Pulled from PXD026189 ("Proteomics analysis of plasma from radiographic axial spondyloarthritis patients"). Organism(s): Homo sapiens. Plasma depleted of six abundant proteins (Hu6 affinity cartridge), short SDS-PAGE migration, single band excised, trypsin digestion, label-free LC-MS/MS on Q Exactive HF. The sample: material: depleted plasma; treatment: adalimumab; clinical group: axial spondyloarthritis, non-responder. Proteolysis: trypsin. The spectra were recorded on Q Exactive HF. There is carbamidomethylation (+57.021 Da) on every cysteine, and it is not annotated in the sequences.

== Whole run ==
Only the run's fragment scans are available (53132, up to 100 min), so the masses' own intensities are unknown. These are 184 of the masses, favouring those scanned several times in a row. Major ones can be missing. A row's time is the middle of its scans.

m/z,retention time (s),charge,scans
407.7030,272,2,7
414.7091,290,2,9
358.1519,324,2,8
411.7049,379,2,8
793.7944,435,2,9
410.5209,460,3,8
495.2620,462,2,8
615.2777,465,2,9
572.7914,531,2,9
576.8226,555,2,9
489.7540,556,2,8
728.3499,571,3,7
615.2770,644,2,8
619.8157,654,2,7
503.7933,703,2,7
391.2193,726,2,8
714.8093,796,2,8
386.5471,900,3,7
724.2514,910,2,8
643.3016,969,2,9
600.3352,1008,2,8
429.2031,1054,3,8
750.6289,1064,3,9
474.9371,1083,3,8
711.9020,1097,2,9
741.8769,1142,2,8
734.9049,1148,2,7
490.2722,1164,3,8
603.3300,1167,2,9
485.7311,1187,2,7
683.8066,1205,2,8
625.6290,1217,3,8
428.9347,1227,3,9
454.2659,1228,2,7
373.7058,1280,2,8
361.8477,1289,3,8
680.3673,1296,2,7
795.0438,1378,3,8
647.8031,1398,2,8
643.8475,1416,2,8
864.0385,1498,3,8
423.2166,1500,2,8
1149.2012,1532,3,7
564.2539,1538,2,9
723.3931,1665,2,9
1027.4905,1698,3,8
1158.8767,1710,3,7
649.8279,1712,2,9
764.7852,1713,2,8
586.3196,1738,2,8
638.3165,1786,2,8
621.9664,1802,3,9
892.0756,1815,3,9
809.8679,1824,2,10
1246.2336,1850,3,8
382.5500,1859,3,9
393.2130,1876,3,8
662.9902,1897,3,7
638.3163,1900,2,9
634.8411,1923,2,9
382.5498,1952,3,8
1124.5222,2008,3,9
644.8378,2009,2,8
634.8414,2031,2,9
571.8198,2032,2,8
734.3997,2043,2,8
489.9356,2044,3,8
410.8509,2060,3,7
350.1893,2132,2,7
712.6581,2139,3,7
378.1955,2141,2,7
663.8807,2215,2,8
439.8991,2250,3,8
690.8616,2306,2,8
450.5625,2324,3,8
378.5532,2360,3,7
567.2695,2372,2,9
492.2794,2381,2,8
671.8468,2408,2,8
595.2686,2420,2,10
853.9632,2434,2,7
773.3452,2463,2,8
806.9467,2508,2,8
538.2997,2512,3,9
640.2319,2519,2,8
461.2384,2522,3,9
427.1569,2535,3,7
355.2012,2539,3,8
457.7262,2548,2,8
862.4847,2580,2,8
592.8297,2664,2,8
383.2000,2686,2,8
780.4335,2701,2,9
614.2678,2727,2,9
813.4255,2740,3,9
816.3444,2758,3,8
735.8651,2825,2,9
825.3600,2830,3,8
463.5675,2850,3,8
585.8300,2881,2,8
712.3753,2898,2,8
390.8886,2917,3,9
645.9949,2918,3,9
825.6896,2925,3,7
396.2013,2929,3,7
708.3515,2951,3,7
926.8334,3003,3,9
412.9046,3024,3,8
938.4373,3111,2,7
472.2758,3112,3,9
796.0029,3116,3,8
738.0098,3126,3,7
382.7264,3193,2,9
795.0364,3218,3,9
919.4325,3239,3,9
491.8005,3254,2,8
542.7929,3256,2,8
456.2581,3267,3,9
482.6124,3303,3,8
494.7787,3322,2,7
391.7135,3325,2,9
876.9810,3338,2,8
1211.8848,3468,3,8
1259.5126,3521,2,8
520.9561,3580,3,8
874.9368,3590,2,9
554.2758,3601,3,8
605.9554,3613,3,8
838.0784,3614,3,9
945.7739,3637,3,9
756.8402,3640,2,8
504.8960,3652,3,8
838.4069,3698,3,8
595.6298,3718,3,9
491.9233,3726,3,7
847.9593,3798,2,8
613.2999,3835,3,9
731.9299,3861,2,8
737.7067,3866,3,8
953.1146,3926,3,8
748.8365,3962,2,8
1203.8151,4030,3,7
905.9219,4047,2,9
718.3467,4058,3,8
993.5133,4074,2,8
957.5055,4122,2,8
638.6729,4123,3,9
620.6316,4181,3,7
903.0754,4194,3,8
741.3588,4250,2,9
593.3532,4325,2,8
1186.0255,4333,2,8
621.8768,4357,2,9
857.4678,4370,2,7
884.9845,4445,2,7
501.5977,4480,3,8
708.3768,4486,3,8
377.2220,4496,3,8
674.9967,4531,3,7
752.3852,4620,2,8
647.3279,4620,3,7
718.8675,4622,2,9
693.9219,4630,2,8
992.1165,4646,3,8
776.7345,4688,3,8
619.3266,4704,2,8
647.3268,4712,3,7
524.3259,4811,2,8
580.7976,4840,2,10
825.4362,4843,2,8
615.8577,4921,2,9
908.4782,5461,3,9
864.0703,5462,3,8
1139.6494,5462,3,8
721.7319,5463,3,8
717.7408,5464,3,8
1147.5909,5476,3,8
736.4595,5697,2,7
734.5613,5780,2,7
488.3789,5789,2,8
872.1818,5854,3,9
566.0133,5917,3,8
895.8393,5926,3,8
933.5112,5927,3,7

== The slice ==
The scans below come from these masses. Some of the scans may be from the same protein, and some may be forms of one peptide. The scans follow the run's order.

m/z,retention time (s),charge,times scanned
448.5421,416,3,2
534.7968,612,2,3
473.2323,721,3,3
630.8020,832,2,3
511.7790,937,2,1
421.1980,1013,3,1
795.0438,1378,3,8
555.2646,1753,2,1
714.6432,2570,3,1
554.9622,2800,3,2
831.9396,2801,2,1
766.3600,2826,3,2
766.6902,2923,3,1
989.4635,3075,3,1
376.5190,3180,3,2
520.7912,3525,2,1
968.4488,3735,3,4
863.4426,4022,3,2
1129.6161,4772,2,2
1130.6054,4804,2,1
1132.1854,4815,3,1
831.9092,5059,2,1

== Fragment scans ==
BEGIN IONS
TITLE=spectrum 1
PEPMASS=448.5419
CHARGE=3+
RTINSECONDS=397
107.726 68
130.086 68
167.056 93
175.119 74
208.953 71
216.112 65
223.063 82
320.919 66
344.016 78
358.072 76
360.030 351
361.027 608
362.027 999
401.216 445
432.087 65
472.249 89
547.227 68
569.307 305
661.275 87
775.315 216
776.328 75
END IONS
Fragment matches:
175.119 y1 +R
401.216 y3 +PQ(+0.98)
472.249 y4 +A
569.307 y5 +P
547.227 b4
661.275 b5 +N
775.315 b6 +N
Assignment: TRECNNPAPQ(+0.98)R
Match probability: 0.95
Also possible: none
Source protein: Complement component C6 (C6, P13671)

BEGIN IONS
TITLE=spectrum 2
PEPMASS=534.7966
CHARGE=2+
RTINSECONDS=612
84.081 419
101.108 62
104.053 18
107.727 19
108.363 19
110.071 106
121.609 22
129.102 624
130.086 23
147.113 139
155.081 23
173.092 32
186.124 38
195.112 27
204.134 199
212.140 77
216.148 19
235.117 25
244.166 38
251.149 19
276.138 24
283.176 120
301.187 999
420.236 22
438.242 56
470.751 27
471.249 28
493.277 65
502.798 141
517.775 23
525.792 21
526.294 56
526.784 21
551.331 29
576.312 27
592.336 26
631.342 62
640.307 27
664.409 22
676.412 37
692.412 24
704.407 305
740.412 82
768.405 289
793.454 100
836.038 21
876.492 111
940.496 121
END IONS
Fragment matches:
147.113 y1 +K
204.134 y2 +G
301.187 y3 +P
438.242 y4 +H
551.331 y5 +L
664.409 y6 +I
793.454 y7 +E
940.496 y8 +M(+15.99)
470.751 y8++
276.138 b2 +KM(+15.99)
631.342 b5 +EIL
768.405 b6 +H
129.102 y1-H2O
130.086 y1-NH3
186.124 y2-H2O
283.176 y3-H2O
420.236 y4-H2O
876.492 y8-CH4SO
212.140 b2-CH4SO
704.407 b6-CH4SO
101.108 a1
740.412 a6
502.798 precursor-CH4SO++
525.792 precursor-H2O++
155.081 internal PG
235.117 internal HP
251.149 internal LH
493.277 internal EILH
84.081 immonium K-NH3
104.053 immonium M
110.071 immonium H
471.249 y8++ iso1
Assignment: KM(+15.99)EILHPGK
Match probability: 0.99
Also possible: none
Source protein: Complement component C6 (C6, P13671)

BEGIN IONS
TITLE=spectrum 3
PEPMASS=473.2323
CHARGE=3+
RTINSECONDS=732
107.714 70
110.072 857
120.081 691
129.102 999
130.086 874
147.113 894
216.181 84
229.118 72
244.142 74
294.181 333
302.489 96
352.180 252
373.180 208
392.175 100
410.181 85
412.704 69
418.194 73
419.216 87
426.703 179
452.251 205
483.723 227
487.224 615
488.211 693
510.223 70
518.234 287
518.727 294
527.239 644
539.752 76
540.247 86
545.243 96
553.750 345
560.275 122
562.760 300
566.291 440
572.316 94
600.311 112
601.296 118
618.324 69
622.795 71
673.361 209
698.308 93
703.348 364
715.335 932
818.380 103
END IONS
Fragment matches:
147.113 y1 +K
294.181 y2 +F
452.251 y4 +SA
566.291 y5 +N
703.348 y6 +H
352.180 y6++
818.380 y7 +N(+0.98)
244.142 b2 +RS
373.180 b3 +E
487.224 b4 +N
600.311 b5 +I
715.335 b6 +N(+0.98)
426.703 b7++ +H
483.723 b8++ +N
527.239 b9++ +S
562.760 b10++ +A
129.102 y1-H2O
130.086 y1-NH3
698.308 b6-NH3
418.194 b7-NH3++
518.234 b9-H2O++
518.727 b9-NH3++
553.750 b10-H2O++
572.316 a5
229.118 internal IN(+0.98)
410.181 internal HNSA
110.072 immonium H
120.081 immonium F
Assignment: RSENIN(+0.98)HNSAFK
Match probability: 0.85
Also possible: RSEN(+0.98)INHNSAFK 0.15
The doubt is over which residue is modified.
Source protein: Complement component C6 (C6, P13671)

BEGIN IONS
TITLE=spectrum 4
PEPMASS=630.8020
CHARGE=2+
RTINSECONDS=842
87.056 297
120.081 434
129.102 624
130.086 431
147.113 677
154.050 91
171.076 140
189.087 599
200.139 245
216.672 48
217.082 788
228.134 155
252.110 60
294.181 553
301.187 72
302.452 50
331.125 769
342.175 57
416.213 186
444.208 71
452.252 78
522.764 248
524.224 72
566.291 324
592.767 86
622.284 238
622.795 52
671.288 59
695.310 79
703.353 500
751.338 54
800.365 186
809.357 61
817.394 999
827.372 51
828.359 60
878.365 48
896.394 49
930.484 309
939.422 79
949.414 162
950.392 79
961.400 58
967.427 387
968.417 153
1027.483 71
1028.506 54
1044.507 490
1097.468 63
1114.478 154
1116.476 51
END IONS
Compared with scan 3, the neutral mass is about 157.09 Da lighter. The peaks in common include that scan's y1, y2, y4, y5 and y6.
Fragment matches:
147.113 y1 +K
294.181 y2 +F
452.252 y4 +SA
566.291 y5 +N
703.353 y6 +H
817.394 y7 +N
930.484 y8 +I
522.764 y9++ +N
217.082 b2 +SE
331.125 b3 +N
444.208 b4 +I
695.310 b6 +NH
809.357 b7 +N
896.394 b8 +S
967.427 b9 +A
1114.478 b10 +F
129.102 y1-H2O
130.086 y1-NH3
800.365 y7-NH3
1027.483 y9-NH3
878.365 b8-H2O
949.414 b9-H2O
950.392 b9-NH3
1097.468 b10-NH3
189.087 a2
416.213 a4
939.422 a9
622.284 precursor-NH3++
200.139 internal NI-CO
228.134 internal NI
252.110 internal NH
342.175 internal NIN
87.056 immonium N
120.081 immonium F
Assignment: SENINHNSAFK
Match probability: 0.99
Also possible: none
Source protein: Complement component C6 (C6, P13671)

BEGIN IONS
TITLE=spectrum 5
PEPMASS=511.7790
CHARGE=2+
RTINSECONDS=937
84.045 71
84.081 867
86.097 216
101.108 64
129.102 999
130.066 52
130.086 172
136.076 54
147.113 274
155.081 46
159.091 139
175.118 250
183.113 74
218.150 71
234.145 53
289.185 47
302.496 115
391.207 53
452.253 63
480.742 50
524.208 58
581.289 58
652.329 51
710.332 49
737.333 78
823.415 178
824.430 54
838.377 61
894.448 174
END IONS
Fragment matches:
147.113 y1 +K
218.150 y2 +A
289.185 y3 +A
452.253 y4 +Y
581.289 y5 +E
710.332 y6 +Q(+0.98)
823.415 y7 +L
894.448 y8 +A
129.102 y1-H2O
130.086 y1-NH3
183.113 b2-NH3
101.108 a1
84.045 immonium E-H2O
84.081 immonium K-NH3
86.097 immonium L/I
136.076 immonium Y
Assignment: KALQ(+0.98)EYAAK
Match probability: 0.99
Also possible: none
Source protein: Complement component C6 (C6, P13671)

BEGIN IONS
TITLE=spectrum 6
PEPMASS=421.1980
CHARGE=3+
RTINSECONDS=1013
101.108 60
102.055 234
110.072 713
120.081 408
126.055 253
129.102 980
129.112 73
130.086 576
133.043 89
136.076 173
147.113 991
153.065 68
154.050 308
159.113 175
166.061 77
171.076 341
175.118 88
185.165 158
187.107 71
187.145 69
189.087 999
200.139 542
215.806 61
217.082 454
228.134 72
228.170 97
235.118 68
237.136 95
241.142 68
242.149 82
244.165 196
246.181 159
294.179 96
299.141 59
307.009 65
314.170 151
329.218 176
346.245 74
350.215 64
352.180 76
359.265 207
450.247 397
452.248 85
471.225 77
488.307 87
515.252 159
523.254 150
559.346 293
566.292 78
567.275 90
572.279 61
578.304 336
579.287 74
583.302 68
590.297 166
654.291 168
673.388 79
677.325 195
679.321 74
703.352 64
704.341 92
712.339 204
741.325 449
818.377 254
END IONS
Relative to scan 4, the neutral mass is about 0.98 Da heavier. Shared peaks include scan 4's b2, y1, y2, y4, y5 and y6. Moved by the same mass, divided by the ion's charge: scan 4's y7 to 818.377, y9++ to 523.254.
Fragment matches:
147.113 y1 +K
294.179 y2 +F
452.248 y4 +SA
566.292 y5 +N
703.352 y6 +H
352.180 y6++
818.377 y7 +N(+0.98)
523.254 y9++ +NI
217.082 b2 +SE
129.102 y1-H2O
130.086 y1-NH3
189.087 a2
101.108 immonium K
102.055 immonium E
110.072 immonium H
120.081 immonium F
Assignment: SENIN(+0.98)HNSAFK
Match probability: 0.90
Also possible: none
Source protein: Complement component C6 (C6, P13671)

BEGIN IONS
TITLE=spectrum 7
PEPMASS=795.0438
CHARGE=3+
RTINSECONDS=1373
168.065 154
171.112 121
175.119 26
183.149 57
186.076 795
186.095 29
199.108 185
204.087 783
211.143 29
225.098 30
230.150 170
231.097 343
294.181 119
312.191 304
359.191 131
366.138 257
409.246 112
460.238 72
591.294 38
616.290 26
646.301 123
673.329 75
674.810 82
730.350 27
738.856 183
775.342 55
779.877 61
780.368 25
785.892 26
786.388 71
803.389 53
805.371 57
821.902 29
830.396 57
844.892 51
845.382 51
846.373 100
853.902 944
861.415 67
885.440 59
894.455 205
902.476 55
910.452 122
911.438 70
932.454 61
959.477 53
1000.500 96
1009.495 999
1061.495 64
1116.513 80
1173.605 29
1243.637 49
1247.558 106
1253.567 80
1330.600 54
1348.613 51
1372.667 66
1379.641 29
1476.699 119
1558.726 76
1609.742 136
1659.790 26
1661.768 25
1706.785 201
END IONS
Fragment matches: none
Assignment: no confident match

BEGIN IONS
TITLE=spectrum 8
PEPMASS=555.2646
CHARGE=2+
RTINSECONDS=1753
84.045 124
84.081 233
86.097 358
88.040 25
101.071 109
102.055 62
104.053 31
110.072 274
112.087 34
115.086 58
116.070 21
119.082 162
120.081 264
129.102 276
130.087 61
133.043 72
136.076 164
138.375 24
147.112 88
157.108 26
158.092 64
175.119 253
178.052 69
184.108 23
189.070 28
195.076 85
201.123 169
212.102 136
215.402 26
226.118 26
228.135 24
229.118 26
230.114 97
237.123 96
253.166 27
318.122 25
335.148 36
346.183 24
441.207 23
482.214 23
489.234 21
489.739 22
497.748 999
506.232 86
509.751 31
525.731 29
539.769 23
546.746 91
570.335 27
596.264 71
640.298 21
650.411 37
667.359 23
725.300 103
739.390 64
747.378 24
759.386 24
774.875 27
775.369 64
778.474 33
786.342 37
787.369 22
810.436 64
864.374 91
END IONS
Fragment matches:
175.119 y1 +R
335.148 y2 +C
482.214 y3 +F
596.264 y4 +N
725.300 y5 +E
441.207 y6++ +R
497.748 y7++ +L
229.118 b2 +DL
775.369 b6
157.108 y1-H2O
158.092 y1-NH3
318.122 y2-NH3
864.374 y6-NH3
489.234 y7-NH3++
88.040 a1
201.123 a2
747.378 a6
546.746 precursor-NH3++
84.045 immonium E-H2O
86.097 immonium L/I
102.055 immonium E
112.087 immonium R-NH3
120.081 immonium F
133.043 immonium C(cam)
489.739 y7-NH3++ iso1
Assignment: DLRENFCR
Match probability: 0.90
Also possible: none
Source protein: Hepatocyte growth factor-like protein (MST1, P26927)

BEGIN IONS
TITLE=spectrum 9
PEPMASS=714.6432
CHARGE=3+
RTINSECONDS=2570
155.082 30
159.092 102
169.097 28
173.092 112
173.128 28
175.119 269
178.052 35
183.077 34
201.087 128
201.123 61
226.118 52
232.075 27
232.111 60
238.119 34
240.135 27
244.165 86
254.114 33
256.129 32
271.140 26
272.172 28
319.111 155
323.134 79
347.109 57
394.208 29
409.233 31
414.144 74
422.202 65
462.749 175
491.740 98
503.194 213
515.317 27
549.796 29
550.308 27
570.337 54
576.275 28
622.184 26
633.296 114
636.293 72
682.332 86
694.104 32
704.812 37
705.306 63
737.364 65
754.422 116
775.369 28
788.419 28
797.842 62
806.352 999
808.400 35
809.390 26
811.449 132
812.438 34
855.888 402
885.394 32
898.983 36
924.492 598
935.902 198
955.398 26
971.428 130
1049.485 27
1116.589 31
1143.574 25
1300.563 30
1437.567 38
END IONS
Fragment matches:
175.119 y1 +R
576.275 y10++
633.296 y11++ +N
806.352 y13++ +WC
855.888 y14++ +V
935.902 y15++ +C
971.428 y16++ +A
201.087 b2 +EA
797.842 y13-NH3++
183.077 b2-H2O
254.114 b3-H2O
414.144 b4-H2O
173.092 a2
232.075 internal AC
159.092 immonium W
Assignment: EAACVWCNGEEYRGAVDR
Match probability: 0.90
Also possible: none
Source protein: Hepatocyte growth factor-like protein (MST1, P26927)

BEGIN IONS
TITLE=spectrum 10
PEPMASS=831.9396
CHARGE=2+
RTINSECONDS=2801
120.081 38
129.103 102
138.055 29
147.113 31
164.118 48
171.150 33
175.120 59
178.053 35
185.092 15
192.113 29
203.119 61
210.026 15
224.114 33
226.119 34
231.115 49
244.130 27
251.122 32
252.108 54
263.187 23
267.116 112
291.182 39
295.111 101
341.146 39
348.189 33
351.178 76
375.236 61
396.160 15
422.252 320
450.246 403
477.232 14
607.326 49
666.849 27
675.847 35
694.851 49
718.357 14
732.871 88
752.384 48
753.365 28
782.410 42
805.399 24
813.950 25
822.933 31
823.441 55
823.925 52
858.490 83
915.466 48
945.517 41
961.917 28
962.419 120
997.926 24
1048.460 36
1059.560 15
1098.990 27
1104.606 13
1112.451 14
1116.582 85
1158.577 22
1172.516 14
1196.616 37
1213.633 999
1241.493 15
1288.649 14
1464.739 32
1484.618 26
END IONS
Fragment matches:
175.120 y1 +R
375.236 y3 +SL
858.490 y7
945.517 y8 +S
1059.560 y9 +N
1116.582 y10 +G
1213.633 y11 +P
607.326 y11++
675.847 y12++ +H
1464.739 y14 +GG
732.871 y14++
782.410 y15++ +V
450.246 b5
718.357 b8 +PGN
805.399 b9 +S
1288.649 b13
1196.616 y11-NH3
666.849 y12-H2O++
171.150 a2
422.252 a5
822.933 precursor-H2O++
185.092 internal SP
252.108 internal GGH
351.178 internal VGGH
823.441 precursor-H2O++ iso1
Assignment: VVGGHPGNSPWTVSLR
Match probability: 0.99
Also possible: none
Source protein: Hepatocyte growth factor-like protein (MST1, P26927)

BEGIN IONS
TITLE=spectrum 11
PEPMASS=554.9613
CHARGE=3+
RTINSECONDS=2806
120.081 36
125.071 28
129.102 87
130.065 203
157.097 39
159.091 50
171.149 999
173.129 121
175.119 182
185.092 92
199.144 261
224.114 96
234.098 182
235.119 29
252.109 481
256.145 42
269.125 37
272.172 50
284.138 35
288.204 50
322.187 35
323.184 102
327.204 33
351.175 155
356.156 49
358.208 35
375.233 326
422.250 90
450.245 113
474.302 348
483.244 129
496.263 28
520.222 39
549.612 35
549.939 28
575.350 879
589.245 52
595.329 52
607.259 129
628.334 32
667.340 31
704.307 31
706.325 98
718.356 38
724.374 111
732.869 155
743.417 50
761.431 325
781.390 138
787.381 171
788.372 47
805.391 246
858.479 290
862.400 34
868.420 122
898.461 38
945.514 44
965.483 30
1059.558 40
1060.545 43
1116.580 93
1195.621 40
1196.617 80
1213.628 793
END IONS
The same neutral mass as scan 10, at another charge and at about the same time. Shared peaks include that scan's y1, y3, y7, y8, y9, y10, y11 and y14++.
Fragment matches:
175.119 y1 +R
288.204 y2 +L
375.233 y3 +S
474.302 y4 +V
575.350 y5 +T
761.431 y6 +W
858.479 y7 +P
945.514 y8 +S
1059.558 y9 +N
1116.580 y10 +G
1213.628 y11 +P
732.869 y14++ +GGH
199.144 b2 +VV
450.245 b5 +GGH
718.356 b8 +PGN
805.391 b9 +S
358.208 y3-NH3
743.417 y6-H2O
1195.621 y11-H2O
1196.617 y11-NH3
667.340 y12-NH3++
351.175 b8-NH3++
787.381 b9-H2O
788.372 b9-NH3
171.149 a2
422.250 a5
129.102 internal VG-CO
157.097 internal VG
185.092 internal SP
235.119 internal HP
252.109 internal GGH
256.145 internal PW-CO
269.125 internal PGN
284.138 internal PW
356.156 internal PGNS
159.091 immonium W
Assignment: VVGGHPGNSPWTVSLR
Match probability: 0.99
Also possible: none
Source protein: Hepatocyte growth factor-like protein (MST1, P26927)

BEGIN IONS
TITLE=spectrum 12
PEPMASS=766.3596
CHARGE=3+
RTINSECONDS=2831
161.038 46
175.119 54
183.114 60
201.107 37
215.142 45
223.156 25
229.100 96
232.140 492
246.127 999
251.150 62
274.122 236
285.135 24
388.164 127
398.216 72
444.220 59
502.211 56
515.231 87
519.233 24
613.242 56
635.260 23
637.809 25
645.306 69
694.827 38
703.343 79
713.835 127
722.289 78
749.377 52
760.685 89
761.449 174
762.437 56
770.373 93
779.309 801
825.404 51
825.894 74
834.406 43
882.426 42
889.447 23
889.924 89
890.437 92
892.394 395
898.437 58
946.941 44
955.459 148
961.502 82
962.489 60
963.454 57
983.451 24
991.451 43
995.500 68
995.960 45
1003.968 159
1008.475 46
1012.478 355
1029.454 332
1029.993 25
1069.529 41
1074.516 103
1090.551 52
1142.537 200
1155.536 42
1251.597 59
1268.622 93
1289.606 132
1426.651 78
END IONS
Fragment matches:
175.119 y1 +R
232.140 y2 +G
635.260 y5 +CQD
722.289 y6 +S
779.309 y7 +G
892.394 y8 +I
1029.454 y9 +H
515.231 y9++
1142.537 y10 +L
1289.606 y11 +F
645.306 y11++
713.835 y12++ +H
770.373 y13++ +L
834.406 y14++ +Q
898.437 y15++ +Q
955.459 y16++ +N
1012.478 y17++ +N
274.122 b2 +CL
388.164 b3 +N
502.211 b4 +N
1008.475 b8
1155.536 b9 +F
1268.622 b10 +L
703.343 b11++ +H
825.404 y14-H2O++
825.894 y14-NH3++
889.924 y15-NH3++
946.941 y16-NH3++
1003.968 y17-NH3++
613.242 b5-NH3
991.451 b8-NH3
1251.597 b10-NH3
694.827 b11-NH3++
246.127 a2
760.685 precursor-NH3+++
223.156 internal LH-CO
251.150 internal LH
285.135 internal HF
398.216 internal LHF
Assignment: CLNNQQLHFLHIGSCQDGR
Match probability: 0.99
Also possible: none
Source protein: Complement component C6 (C6, P13671)

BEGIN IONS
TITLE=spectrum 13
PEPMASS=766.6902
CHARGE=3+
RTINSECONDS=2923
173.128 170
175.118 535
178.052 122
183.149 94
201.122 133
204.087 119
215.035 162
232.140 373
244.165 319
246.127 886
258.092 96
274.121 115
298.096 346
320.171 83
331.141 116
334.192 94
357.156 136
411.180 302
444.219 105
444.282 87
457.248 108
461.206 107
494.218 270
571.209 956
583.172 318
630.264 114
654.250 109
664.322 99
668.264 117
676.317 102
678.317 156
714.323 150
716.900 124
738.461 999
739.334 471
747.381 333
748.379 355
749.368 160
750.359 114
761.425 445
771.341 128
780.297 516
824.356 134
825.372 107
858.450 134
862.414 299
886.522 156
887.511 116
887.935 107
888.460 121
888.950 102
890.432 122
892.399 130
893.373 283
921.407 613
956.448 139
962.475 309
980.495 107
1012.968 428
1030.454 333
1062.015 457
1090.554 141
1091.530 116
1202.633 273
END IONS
Compared with scan 12, the neutral mass is about 0.99 Da heavier. Recurring here: that scan's b2, y1 and y2. Shifted by that mass, divided by the ion's charge: scan 12's y7 to 780.297, y8 to 893.373, y12++ to 714.323, y17++ to 1012.968.
Fragment matches:
175.118 y1 +R
232.140 y2 +G
780.297 y7
893.373 y8 +I
714.323 y12++
1012.968 y17++
274.121 b2 +CL
630.264 b5 +NNQ
246.127 a2
Assignment: CLNNQQLHFLHIGSCQ(+0.98)DGR
Match probability: 0.80
Also possible: none
Source protein: Complement component C6 (C6, P13671), if the peptide is right

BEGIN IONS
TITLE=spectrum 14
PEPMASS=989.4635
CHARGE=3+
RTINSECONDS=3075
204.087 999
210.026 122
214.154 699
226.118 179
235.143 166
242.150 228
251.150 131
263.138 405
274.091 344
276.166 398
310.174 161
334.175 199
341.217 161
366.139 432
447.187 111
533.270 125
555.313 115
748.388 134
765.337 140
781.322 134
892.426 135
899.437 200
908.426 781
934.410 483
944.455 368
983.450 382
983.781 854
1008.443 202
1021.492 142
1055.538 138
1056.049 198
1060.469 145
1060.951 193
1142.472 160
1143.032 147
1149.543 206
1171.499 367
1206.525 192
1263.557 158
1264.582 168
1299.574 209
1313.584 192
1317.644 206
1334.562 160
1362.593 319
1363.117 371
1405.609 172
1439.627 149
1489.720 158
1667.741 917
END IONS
Fragment matches:
276.166 y2 +TR
533.270 y4 +QE
748.388 y6 +SK
908.426 y7 +C
1021.492 y8 +I
1439.627 y11 +CEQ(+0.98)
1060.951 y16++
1142.472 y17++ +Y
1206.525 y18++ +K
1313.584 y20++ +VD
1363.117 y21++ +V
242.150 b2 +QI
341.217 b3 +V
555.313 b5 +VD
214.154 a2
983.450 precursor-H2O+++
983.781 precursor-NH3+++
Assignment: QIVVDKYYQENFCEQ(+0.98)ICSKQETR
Match probability: 0.85
Also possible: none
Source protein: Complement component C6 (C6, P13671)

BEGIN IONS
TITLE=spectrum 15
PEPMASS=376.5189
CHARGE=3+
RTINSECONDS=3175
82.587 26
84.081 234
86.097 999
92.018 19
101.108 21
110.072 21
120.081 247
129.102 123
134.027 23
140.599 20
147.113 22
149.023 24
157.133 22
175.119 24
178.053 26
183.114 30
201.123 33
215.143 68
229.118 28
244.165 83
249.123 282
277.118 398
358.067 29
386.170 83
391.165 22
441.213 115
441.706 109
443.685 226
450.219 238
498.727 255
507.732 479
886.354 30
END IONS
Fragment matches:
147.113 y1 +K
386.170 y6++
886.354 y7 +D
443.685 y7++
507.732 y8++ +K
129.102 y1-H2O
498.727 y8-H2O++
84.081 immonium K-NH3
86.097 immonium L/I
101.108 immonium K
Assignment: LKDMNYSEK
Match probability: 0.55
Also possible: LKDICSM(+31.99)TK 0.05
More than one peptide fits the precursor and some of the fragments.
Source protein: Cilia- and flagella-associated protein 57 (CFAP57, Q96MR6), if the peptide is right

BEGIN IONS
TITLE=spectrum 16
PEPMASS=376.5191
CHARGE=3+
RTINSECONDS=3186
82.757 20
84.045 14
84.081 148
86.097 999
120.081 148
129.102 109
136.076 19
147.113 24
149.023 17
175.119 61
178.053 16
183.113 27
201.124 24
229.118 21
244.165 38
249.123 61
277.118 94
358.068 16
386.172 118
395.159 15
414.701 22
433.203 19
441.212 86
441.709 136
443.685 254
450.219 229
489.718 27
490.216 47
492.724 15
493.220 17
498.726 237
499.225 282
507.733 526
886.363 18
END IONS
Fragment matches:
147.113 y1 +K
386.172 y6++
886.363 y7 +D
443.685 y7++
507.733 y8++ +K
129.102 y1-H2O
498.726 y8-H2O++
499.225 y8-NH3++
84.045 immonium E-H2O
84.081 immonium K-NH3
86.097 immonium L/I
136.076 immonium Y
Assignment: LKDMNYSEK
Match probability: 0.40
Also possible: LKDICSM(+31.99)TK 0.15
More than one peptide fits the precursor and some of the fragments.
Source protein: Cilia- and flagella-associated protein 57 (CFAP57, Q96MR6), if the peptide is right

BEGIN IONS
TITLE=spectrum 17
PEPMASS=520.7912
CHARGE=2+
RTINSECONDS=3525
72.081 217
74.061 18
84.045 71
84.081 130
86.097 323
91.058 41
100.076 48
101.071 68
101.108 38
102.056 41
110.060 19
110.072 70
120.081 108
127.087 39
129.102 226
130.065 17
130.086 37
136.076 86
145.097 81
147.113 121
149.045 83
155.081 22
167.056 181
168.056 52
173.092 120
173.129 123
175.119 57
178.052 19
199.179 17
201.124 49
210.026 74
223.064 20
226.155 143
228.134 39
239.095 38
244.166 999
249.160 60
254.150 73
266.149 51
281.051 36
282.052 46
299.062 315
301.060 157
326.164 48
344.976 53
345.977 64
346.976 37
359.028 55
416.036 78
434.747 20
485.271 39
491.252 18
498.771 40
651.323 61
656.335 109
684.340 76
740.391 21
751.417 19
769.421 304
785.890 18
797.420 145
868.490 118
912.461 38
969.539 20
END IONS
Fragment matches:
147.113 y1 +K
244.166 y2 +P
868.490 y9
434.747 y9++
969.539 y10 +T
485.271 y10++
173.092 b2 +AT
797.420 b9
129.102 y1-H2O
130.086 y1-NH3
226.155 y2-H2O
155.081 b2-H2O
145.097 a2
769.421 a9
266.149 internal PAP
74.061 immonium T
84.081 immonium K-NH3
101.108 immonium K
Assignment: ATGQ(+0.98)KAAPAPK
Match probability: 0.40
Also possible: none
Source protein: Large ribosomal subunit protein eL14 (RPL14, P50914), if the peptide is right

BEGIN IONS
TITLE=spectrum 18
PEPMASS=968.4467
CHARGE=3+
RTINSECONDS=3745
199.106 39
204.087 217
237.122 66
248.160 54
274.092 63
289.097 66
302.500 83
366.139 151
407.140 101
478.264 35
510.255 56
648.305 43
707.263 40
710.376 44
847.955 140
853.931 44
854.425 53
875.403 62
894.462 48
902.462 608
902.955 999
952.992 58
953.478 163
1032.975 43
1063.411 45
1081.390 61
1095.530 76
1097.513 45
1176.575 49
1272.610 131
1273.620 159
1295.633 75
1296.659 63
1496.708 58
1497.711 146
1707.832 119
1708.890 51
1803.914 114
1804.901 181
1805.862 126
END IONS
Fragment matches:
248.160 y2 +TK
1095.530 y9
1295.633 y11 +SL
1497.711 y13 +SN(+0.98)
1707.832 y15 +PI
854.425 y15++
1804.901 y16 +P
902.955 y16++
953.478 y17++ +T
407.140 b3-H2O
1081.390 b9-NH3
237.122 a2
199.106 internal TP
289.097 internal CQ
510.255 internal PPISN(+0.98)
Assignment: YTCQGNSWTPPISN(+0.98)SLTCEKDTLTK with an M+1 precursor
Match probability: 0.85
Also possible: none
Source protein: Complement component C6 (C6, P13671)

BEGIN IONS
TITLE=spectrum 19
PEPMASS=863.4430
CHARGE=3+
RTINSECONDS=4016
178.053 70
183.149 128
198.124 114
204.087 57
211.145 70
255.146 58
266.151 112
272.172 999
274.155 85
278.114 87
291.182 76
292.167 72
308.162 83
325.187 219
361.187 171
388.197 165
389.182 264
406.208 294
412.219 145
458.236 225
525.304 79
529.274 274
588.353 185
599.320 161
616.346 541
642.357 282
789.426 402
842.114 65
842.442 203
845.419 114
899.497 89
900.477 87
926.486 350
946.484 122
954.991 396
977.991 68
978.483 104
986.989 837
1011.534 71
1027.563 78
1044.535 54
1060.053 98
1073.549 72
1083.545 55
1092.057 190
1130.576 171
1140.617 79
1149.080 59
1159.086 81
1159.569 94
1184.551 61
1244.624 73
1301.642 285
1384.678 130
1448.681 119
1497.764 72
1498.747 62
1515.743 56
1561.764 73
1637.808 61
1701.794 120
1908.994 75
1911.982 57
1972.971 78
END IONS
Fragment matches:
272.172 y2 +PR
458.236 y4 +GE
529.274 y5 +A
642.357 y6 +L
789.426 y7 +F
926.486 y8 +H
1073.549 y9 +F
1130.576 y10 +G
1244.624 y11 +N
1301.642 y12 +G
1448.681 y13 +M(+15.99)
1561.764 y14 +L
845.419 y15++ +Q
1972.971 y18 +PSV
986.989 y18++
1092.057 y20++ +PI
1149.080 y21++ +N
292.167 b2 +KY
406.208 b3 +N
616.346 b5 +PI
899.497 b8 +PSV
1027.563 b9 +Q
1159.086 b21++
255.146 y2-NH3
1384.678 y13-CH4SO
954.991 y18-CH4SO++
977.991 y18-H2O++
978.483 y18-NH3++
1060.053 y20-CH4SO++
1083.545 y20-NH3++
274.155 b2-H2O
388.197 b3-H2O
389.182 b3-NH3
599.320 b5-NH3
1497.764 b14-H2O
1498.747 b14-NH3
588.353 a5
842.114 precursor-CH4SO+++
183.149 internal PI-CO
211.145 internal PI
278.114 internal YN
325.187 internal NPI
412.219 internal PSVQ
525.304 internal PSVQL
Assignment: KYNPIPSVQLM(+15.99)GNGFHFLAGEPR
Match probability: 0.99
Also possible: none
Source protein: Complement component C6 (C6, P13671)

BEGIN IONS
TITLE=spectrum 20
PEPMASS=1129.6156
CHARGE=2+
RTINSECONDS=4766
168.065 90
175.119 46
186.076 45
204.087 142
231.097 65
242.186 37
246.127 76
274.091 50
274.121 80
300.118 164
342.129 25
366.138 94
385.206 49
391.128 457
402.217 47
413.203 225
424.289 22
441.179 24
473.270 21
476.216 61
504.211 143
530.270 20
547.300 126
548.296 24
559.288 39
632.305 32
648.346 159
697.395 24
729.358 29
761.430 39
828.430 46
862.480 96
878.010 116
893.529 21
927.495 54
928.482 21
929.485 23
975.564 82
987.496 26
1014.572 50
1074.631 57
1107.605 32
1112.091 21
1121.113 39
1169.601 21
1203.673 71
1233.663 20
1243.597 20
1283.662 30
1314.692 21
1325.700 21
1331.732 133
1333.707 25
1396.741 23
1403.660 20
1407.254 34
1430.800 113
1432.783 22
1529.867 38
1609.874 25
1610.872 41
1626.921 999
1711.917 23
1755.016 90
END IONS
Fragment matches:
175.119 y1 +R
547.300 y4 +PFQ
648.346 y5 +T
761.430 y6 +I
862.480 y7 +T
975.564 y8 +L
1074.631 y9 +V
1203.673 y10 +E
1331.732 y11 +Q
1430.800 y12 +V
1529.867 y13 +V
1626.921 y14 +P
1755.016 y15 +K
878.010 y15++
1014.572 y17++ +CI
231.097 b2 +TE
391.128 b3 +C
504.211 b4 +I
632.305 b5 +K
729.358 b6 +P
828.430 b7 +V
927.495 b8 +V
1283.662 b11 +QEV
1396.741 b12 +L
1610.872 b14 +TI
1711.917 b15 +T
530.270 y4-NH3
1314.692 y11-NH3
476.216 a4
1121.113 precursor-NH3++
242.186 internal IK
246.127 internal CI-CO
274.121 internal CI
402.217 internal CIK
424.289 internal KPVV
Assignment: TECIKPVVQEVLTITPFQR
Match probability: 0.99
Also possible: none
Source protein: Complement component C6 (C6, P13671)

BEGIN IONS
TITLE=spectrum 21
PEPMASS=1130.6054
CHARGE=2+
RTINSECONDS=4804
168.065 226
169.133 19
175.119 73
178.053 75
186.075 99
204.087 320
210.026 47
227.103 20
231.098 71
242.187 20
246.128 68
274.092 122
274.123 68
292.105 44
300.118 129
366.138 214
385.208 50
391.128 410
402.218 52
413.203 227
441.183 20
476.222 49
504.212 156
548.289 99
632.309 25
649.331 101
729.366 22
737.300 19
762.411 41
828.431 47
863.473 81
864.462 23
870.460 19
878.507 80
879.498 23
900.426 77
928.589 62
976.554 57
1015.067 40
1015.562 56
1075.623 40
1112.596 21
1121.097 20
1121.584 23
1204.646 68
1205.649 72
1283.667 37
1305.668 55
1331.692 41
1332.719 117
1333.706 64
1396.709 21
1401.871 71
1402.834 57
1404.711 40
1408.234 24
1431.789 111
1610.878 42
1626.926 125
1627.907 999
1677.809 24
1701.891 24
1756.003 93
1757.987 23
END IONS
Fragment matches:
175.119 y1 +R
548.289 y4 +PFQ(+0.98)
649.331 y5 +T
762.411 y6 +I
863.473 y7 +T
976.554 y8 +L
1075.623 y9 +V
1204.646 y10 +E
1332.719 y11 +Q
1431.789 y12 +V
1627.907 y14 +PV
1756.003 y15 +K
878.507 y15++
1015.067 y17++ +CI
231.098 b2 +TE
391.128 b3 +C
504.212 b4 +I
632.309 b5 +K
729.366 b6 +P
828.431 b7 +V
1283.667 b11
1610.878 b14 +LTI
476.222 a4
1121.097 precursor-H2O++
1121.584 precursor-NH3++
242.187 internal IK
246.128 internal CI-CO
274.123 internal CI
402.218 internal CIK
1015.562 y17++ iso1
1205.649 y10 iso1
Assignment: TECIKPVVQEVLTITPFQ(+0.98)R with an M+1 precursor
Match probability: 0.90
Also possible: none
Source protein: Complement component C6 (C6, P13671)

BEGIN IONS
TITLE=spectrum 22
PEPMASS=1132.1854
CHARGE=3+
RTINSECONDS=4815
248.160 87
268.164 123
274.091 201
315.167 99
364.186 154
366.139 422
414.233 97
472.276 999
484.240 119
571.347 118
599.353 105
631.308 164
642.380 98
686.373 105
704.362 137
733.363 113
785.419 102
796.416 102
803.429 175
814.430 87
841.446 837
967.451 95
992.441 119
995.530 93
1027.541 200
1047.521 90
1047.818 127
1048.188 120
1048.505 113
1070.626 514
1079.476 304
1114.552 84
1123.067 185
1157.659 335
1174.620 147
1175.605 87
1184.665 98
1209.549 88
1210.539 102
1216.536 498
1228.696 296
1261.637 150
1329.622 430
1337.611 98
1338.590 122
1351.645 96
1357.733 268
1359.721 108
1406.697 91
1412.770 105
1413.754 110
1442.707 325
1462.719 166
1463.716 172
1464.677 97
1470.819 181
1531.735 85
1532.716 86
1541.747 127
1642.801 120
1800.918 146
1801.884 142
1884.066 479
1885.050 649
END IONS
Fragment matches:
484.240 y4
631.308 y5 +F
841.446 y7 +PI
1027.541 y9 +SV
1174.620 y10 +F
1261.637 y11 +S
1462.719 y14 +GGS
1532.716 y29++
967.451 b9
1210.539 b11 +N(+0.98)Q
1338.590 b12 +Q
364.186 y6-NH3++
1463.716 y14 iso1
Assignment: DLTSLGHNEN(+0.98)QQGSFSSQGGSSFSVPIFYSSK with an M+1 precursor
Match probability: 0.40
Also possible: DLTSLGHNENQQ(+0.98)GSFSSQ(+0.98)GGSSFSVPIFYSSK 0.20; DLTSLGHNENQQGSFSSQ(+0.98)GGSSFSVPIFYSSK with an M+1 precursor 0.10; DLTSLGHNENQ(+0.98)QGSFSSQ(+0.98)GGSSFSVPIFYSSK 0.10
Source protein: Complement component C6 (C6, P13671), if the peptide is right

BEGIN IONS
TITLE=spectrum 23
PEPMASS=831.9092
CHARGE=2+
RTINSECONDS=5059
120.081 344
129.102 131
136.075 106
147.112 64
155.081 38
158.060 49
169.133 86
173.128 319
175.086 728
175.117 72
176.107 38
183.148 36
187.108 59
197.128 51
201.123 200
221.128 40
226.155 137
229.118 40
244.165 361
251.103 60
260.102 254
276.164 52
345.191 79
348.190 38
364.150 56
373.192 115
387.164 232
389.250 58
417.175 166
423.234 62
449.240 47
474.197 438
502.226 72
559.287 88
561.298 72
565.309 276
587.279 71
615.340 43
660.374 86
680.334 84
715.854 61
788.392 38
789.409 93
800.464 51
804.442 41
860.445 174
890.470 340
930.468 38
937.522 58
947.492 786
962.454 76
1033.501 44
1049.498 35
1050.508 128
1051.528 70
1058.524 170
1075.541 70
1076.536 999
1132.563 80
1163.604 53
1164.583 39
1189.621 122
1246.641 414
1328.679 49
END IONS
Fragment matches: none
Assignment: no peptide assigned

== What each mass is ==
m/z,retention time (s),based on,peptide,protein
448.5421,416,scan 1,TRECNNPAPQ(+0.98)R,C6
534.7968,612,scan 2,KM(+15.99)EILHPGK,C6
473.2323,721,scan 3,RSENIN(+0.98)HNSAFK (site uncertain),C6
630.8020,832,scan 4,SENINHNSAFK,C6
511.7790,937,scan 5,KALQ(+0.98)EYAAK,C6
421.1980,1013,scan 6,SENIN(+0.98)HNSAFK,C6
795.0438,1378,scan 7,unlabelled,-
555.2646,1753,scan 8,DLRENFCR,MST1
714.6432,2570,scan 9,EAACVWCNGEEYRGAVDR,MST1
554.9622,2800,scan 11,VVGGHPGNSPWTVSLR,MST1
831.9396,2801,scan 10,VVGGHPGNSPWTVSLR,MST1
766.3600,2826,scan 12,CLNNQQLHFLHIGSCQDGR,C6
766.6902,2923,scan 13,CLNNQQLHFLHIGSCQ(+0.98)DGR (uncertain),"C6, if the peptide is right"
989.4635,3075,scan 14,QIVVDKYYQENFCEQ(+0.98)ICSKQETR,C6
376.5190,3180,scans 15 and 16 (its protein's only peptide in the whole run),LKDMNYSEK (uncertain),"CFAP57, if the peptide is right (rests on one peptide)"
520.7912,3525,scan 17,ATGQ(+0.98)KAAPAPK (only a guess),"RPL14, if the peptide is right"
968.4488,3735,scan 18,YTCQGNSWTPPISN(+0.98)SLTCEKDTLTK with an M+1 precursor,C6
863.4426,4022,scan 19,KYNPIPSVQLM(+15.99)GNGFHFLAGEPR,C6
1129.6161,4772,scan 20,TECIKPVVQEVLTITPFQR,C6
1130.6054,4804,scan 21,TECIKPVVQEVLTITPFQ(+0.98)R with an M+1 precursor,C6
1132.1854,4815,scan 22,DLTSLGHNEN(+0.98)QQGSFSSQGGSSFSVPIFYSSK with an M+1 precursor (only a guess),"C6, if the peptide is right"
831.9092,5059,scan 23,unlabelled,-

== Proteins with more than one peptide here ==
- Scans 1, 2, 3, 4, 5, 6, 12, 14, 18, 19, 20 and 21: 10 peptides of Complement component C6 (C6, P13671). These scans cover residues 49-71, 183-205, 289-300, 509-517, 586-596, 702-720, 744-768, 823-841 and 923-931 of its 934 residues. Scans 13 and 22 may belong here too.
- Scans 8, 9, 10 and 11: 3 peptides of Hepatocyte growth factor-like protein (MST1, P26927). These scans cover residues 188-205, 326-333 and 484-499 of its 711 residues.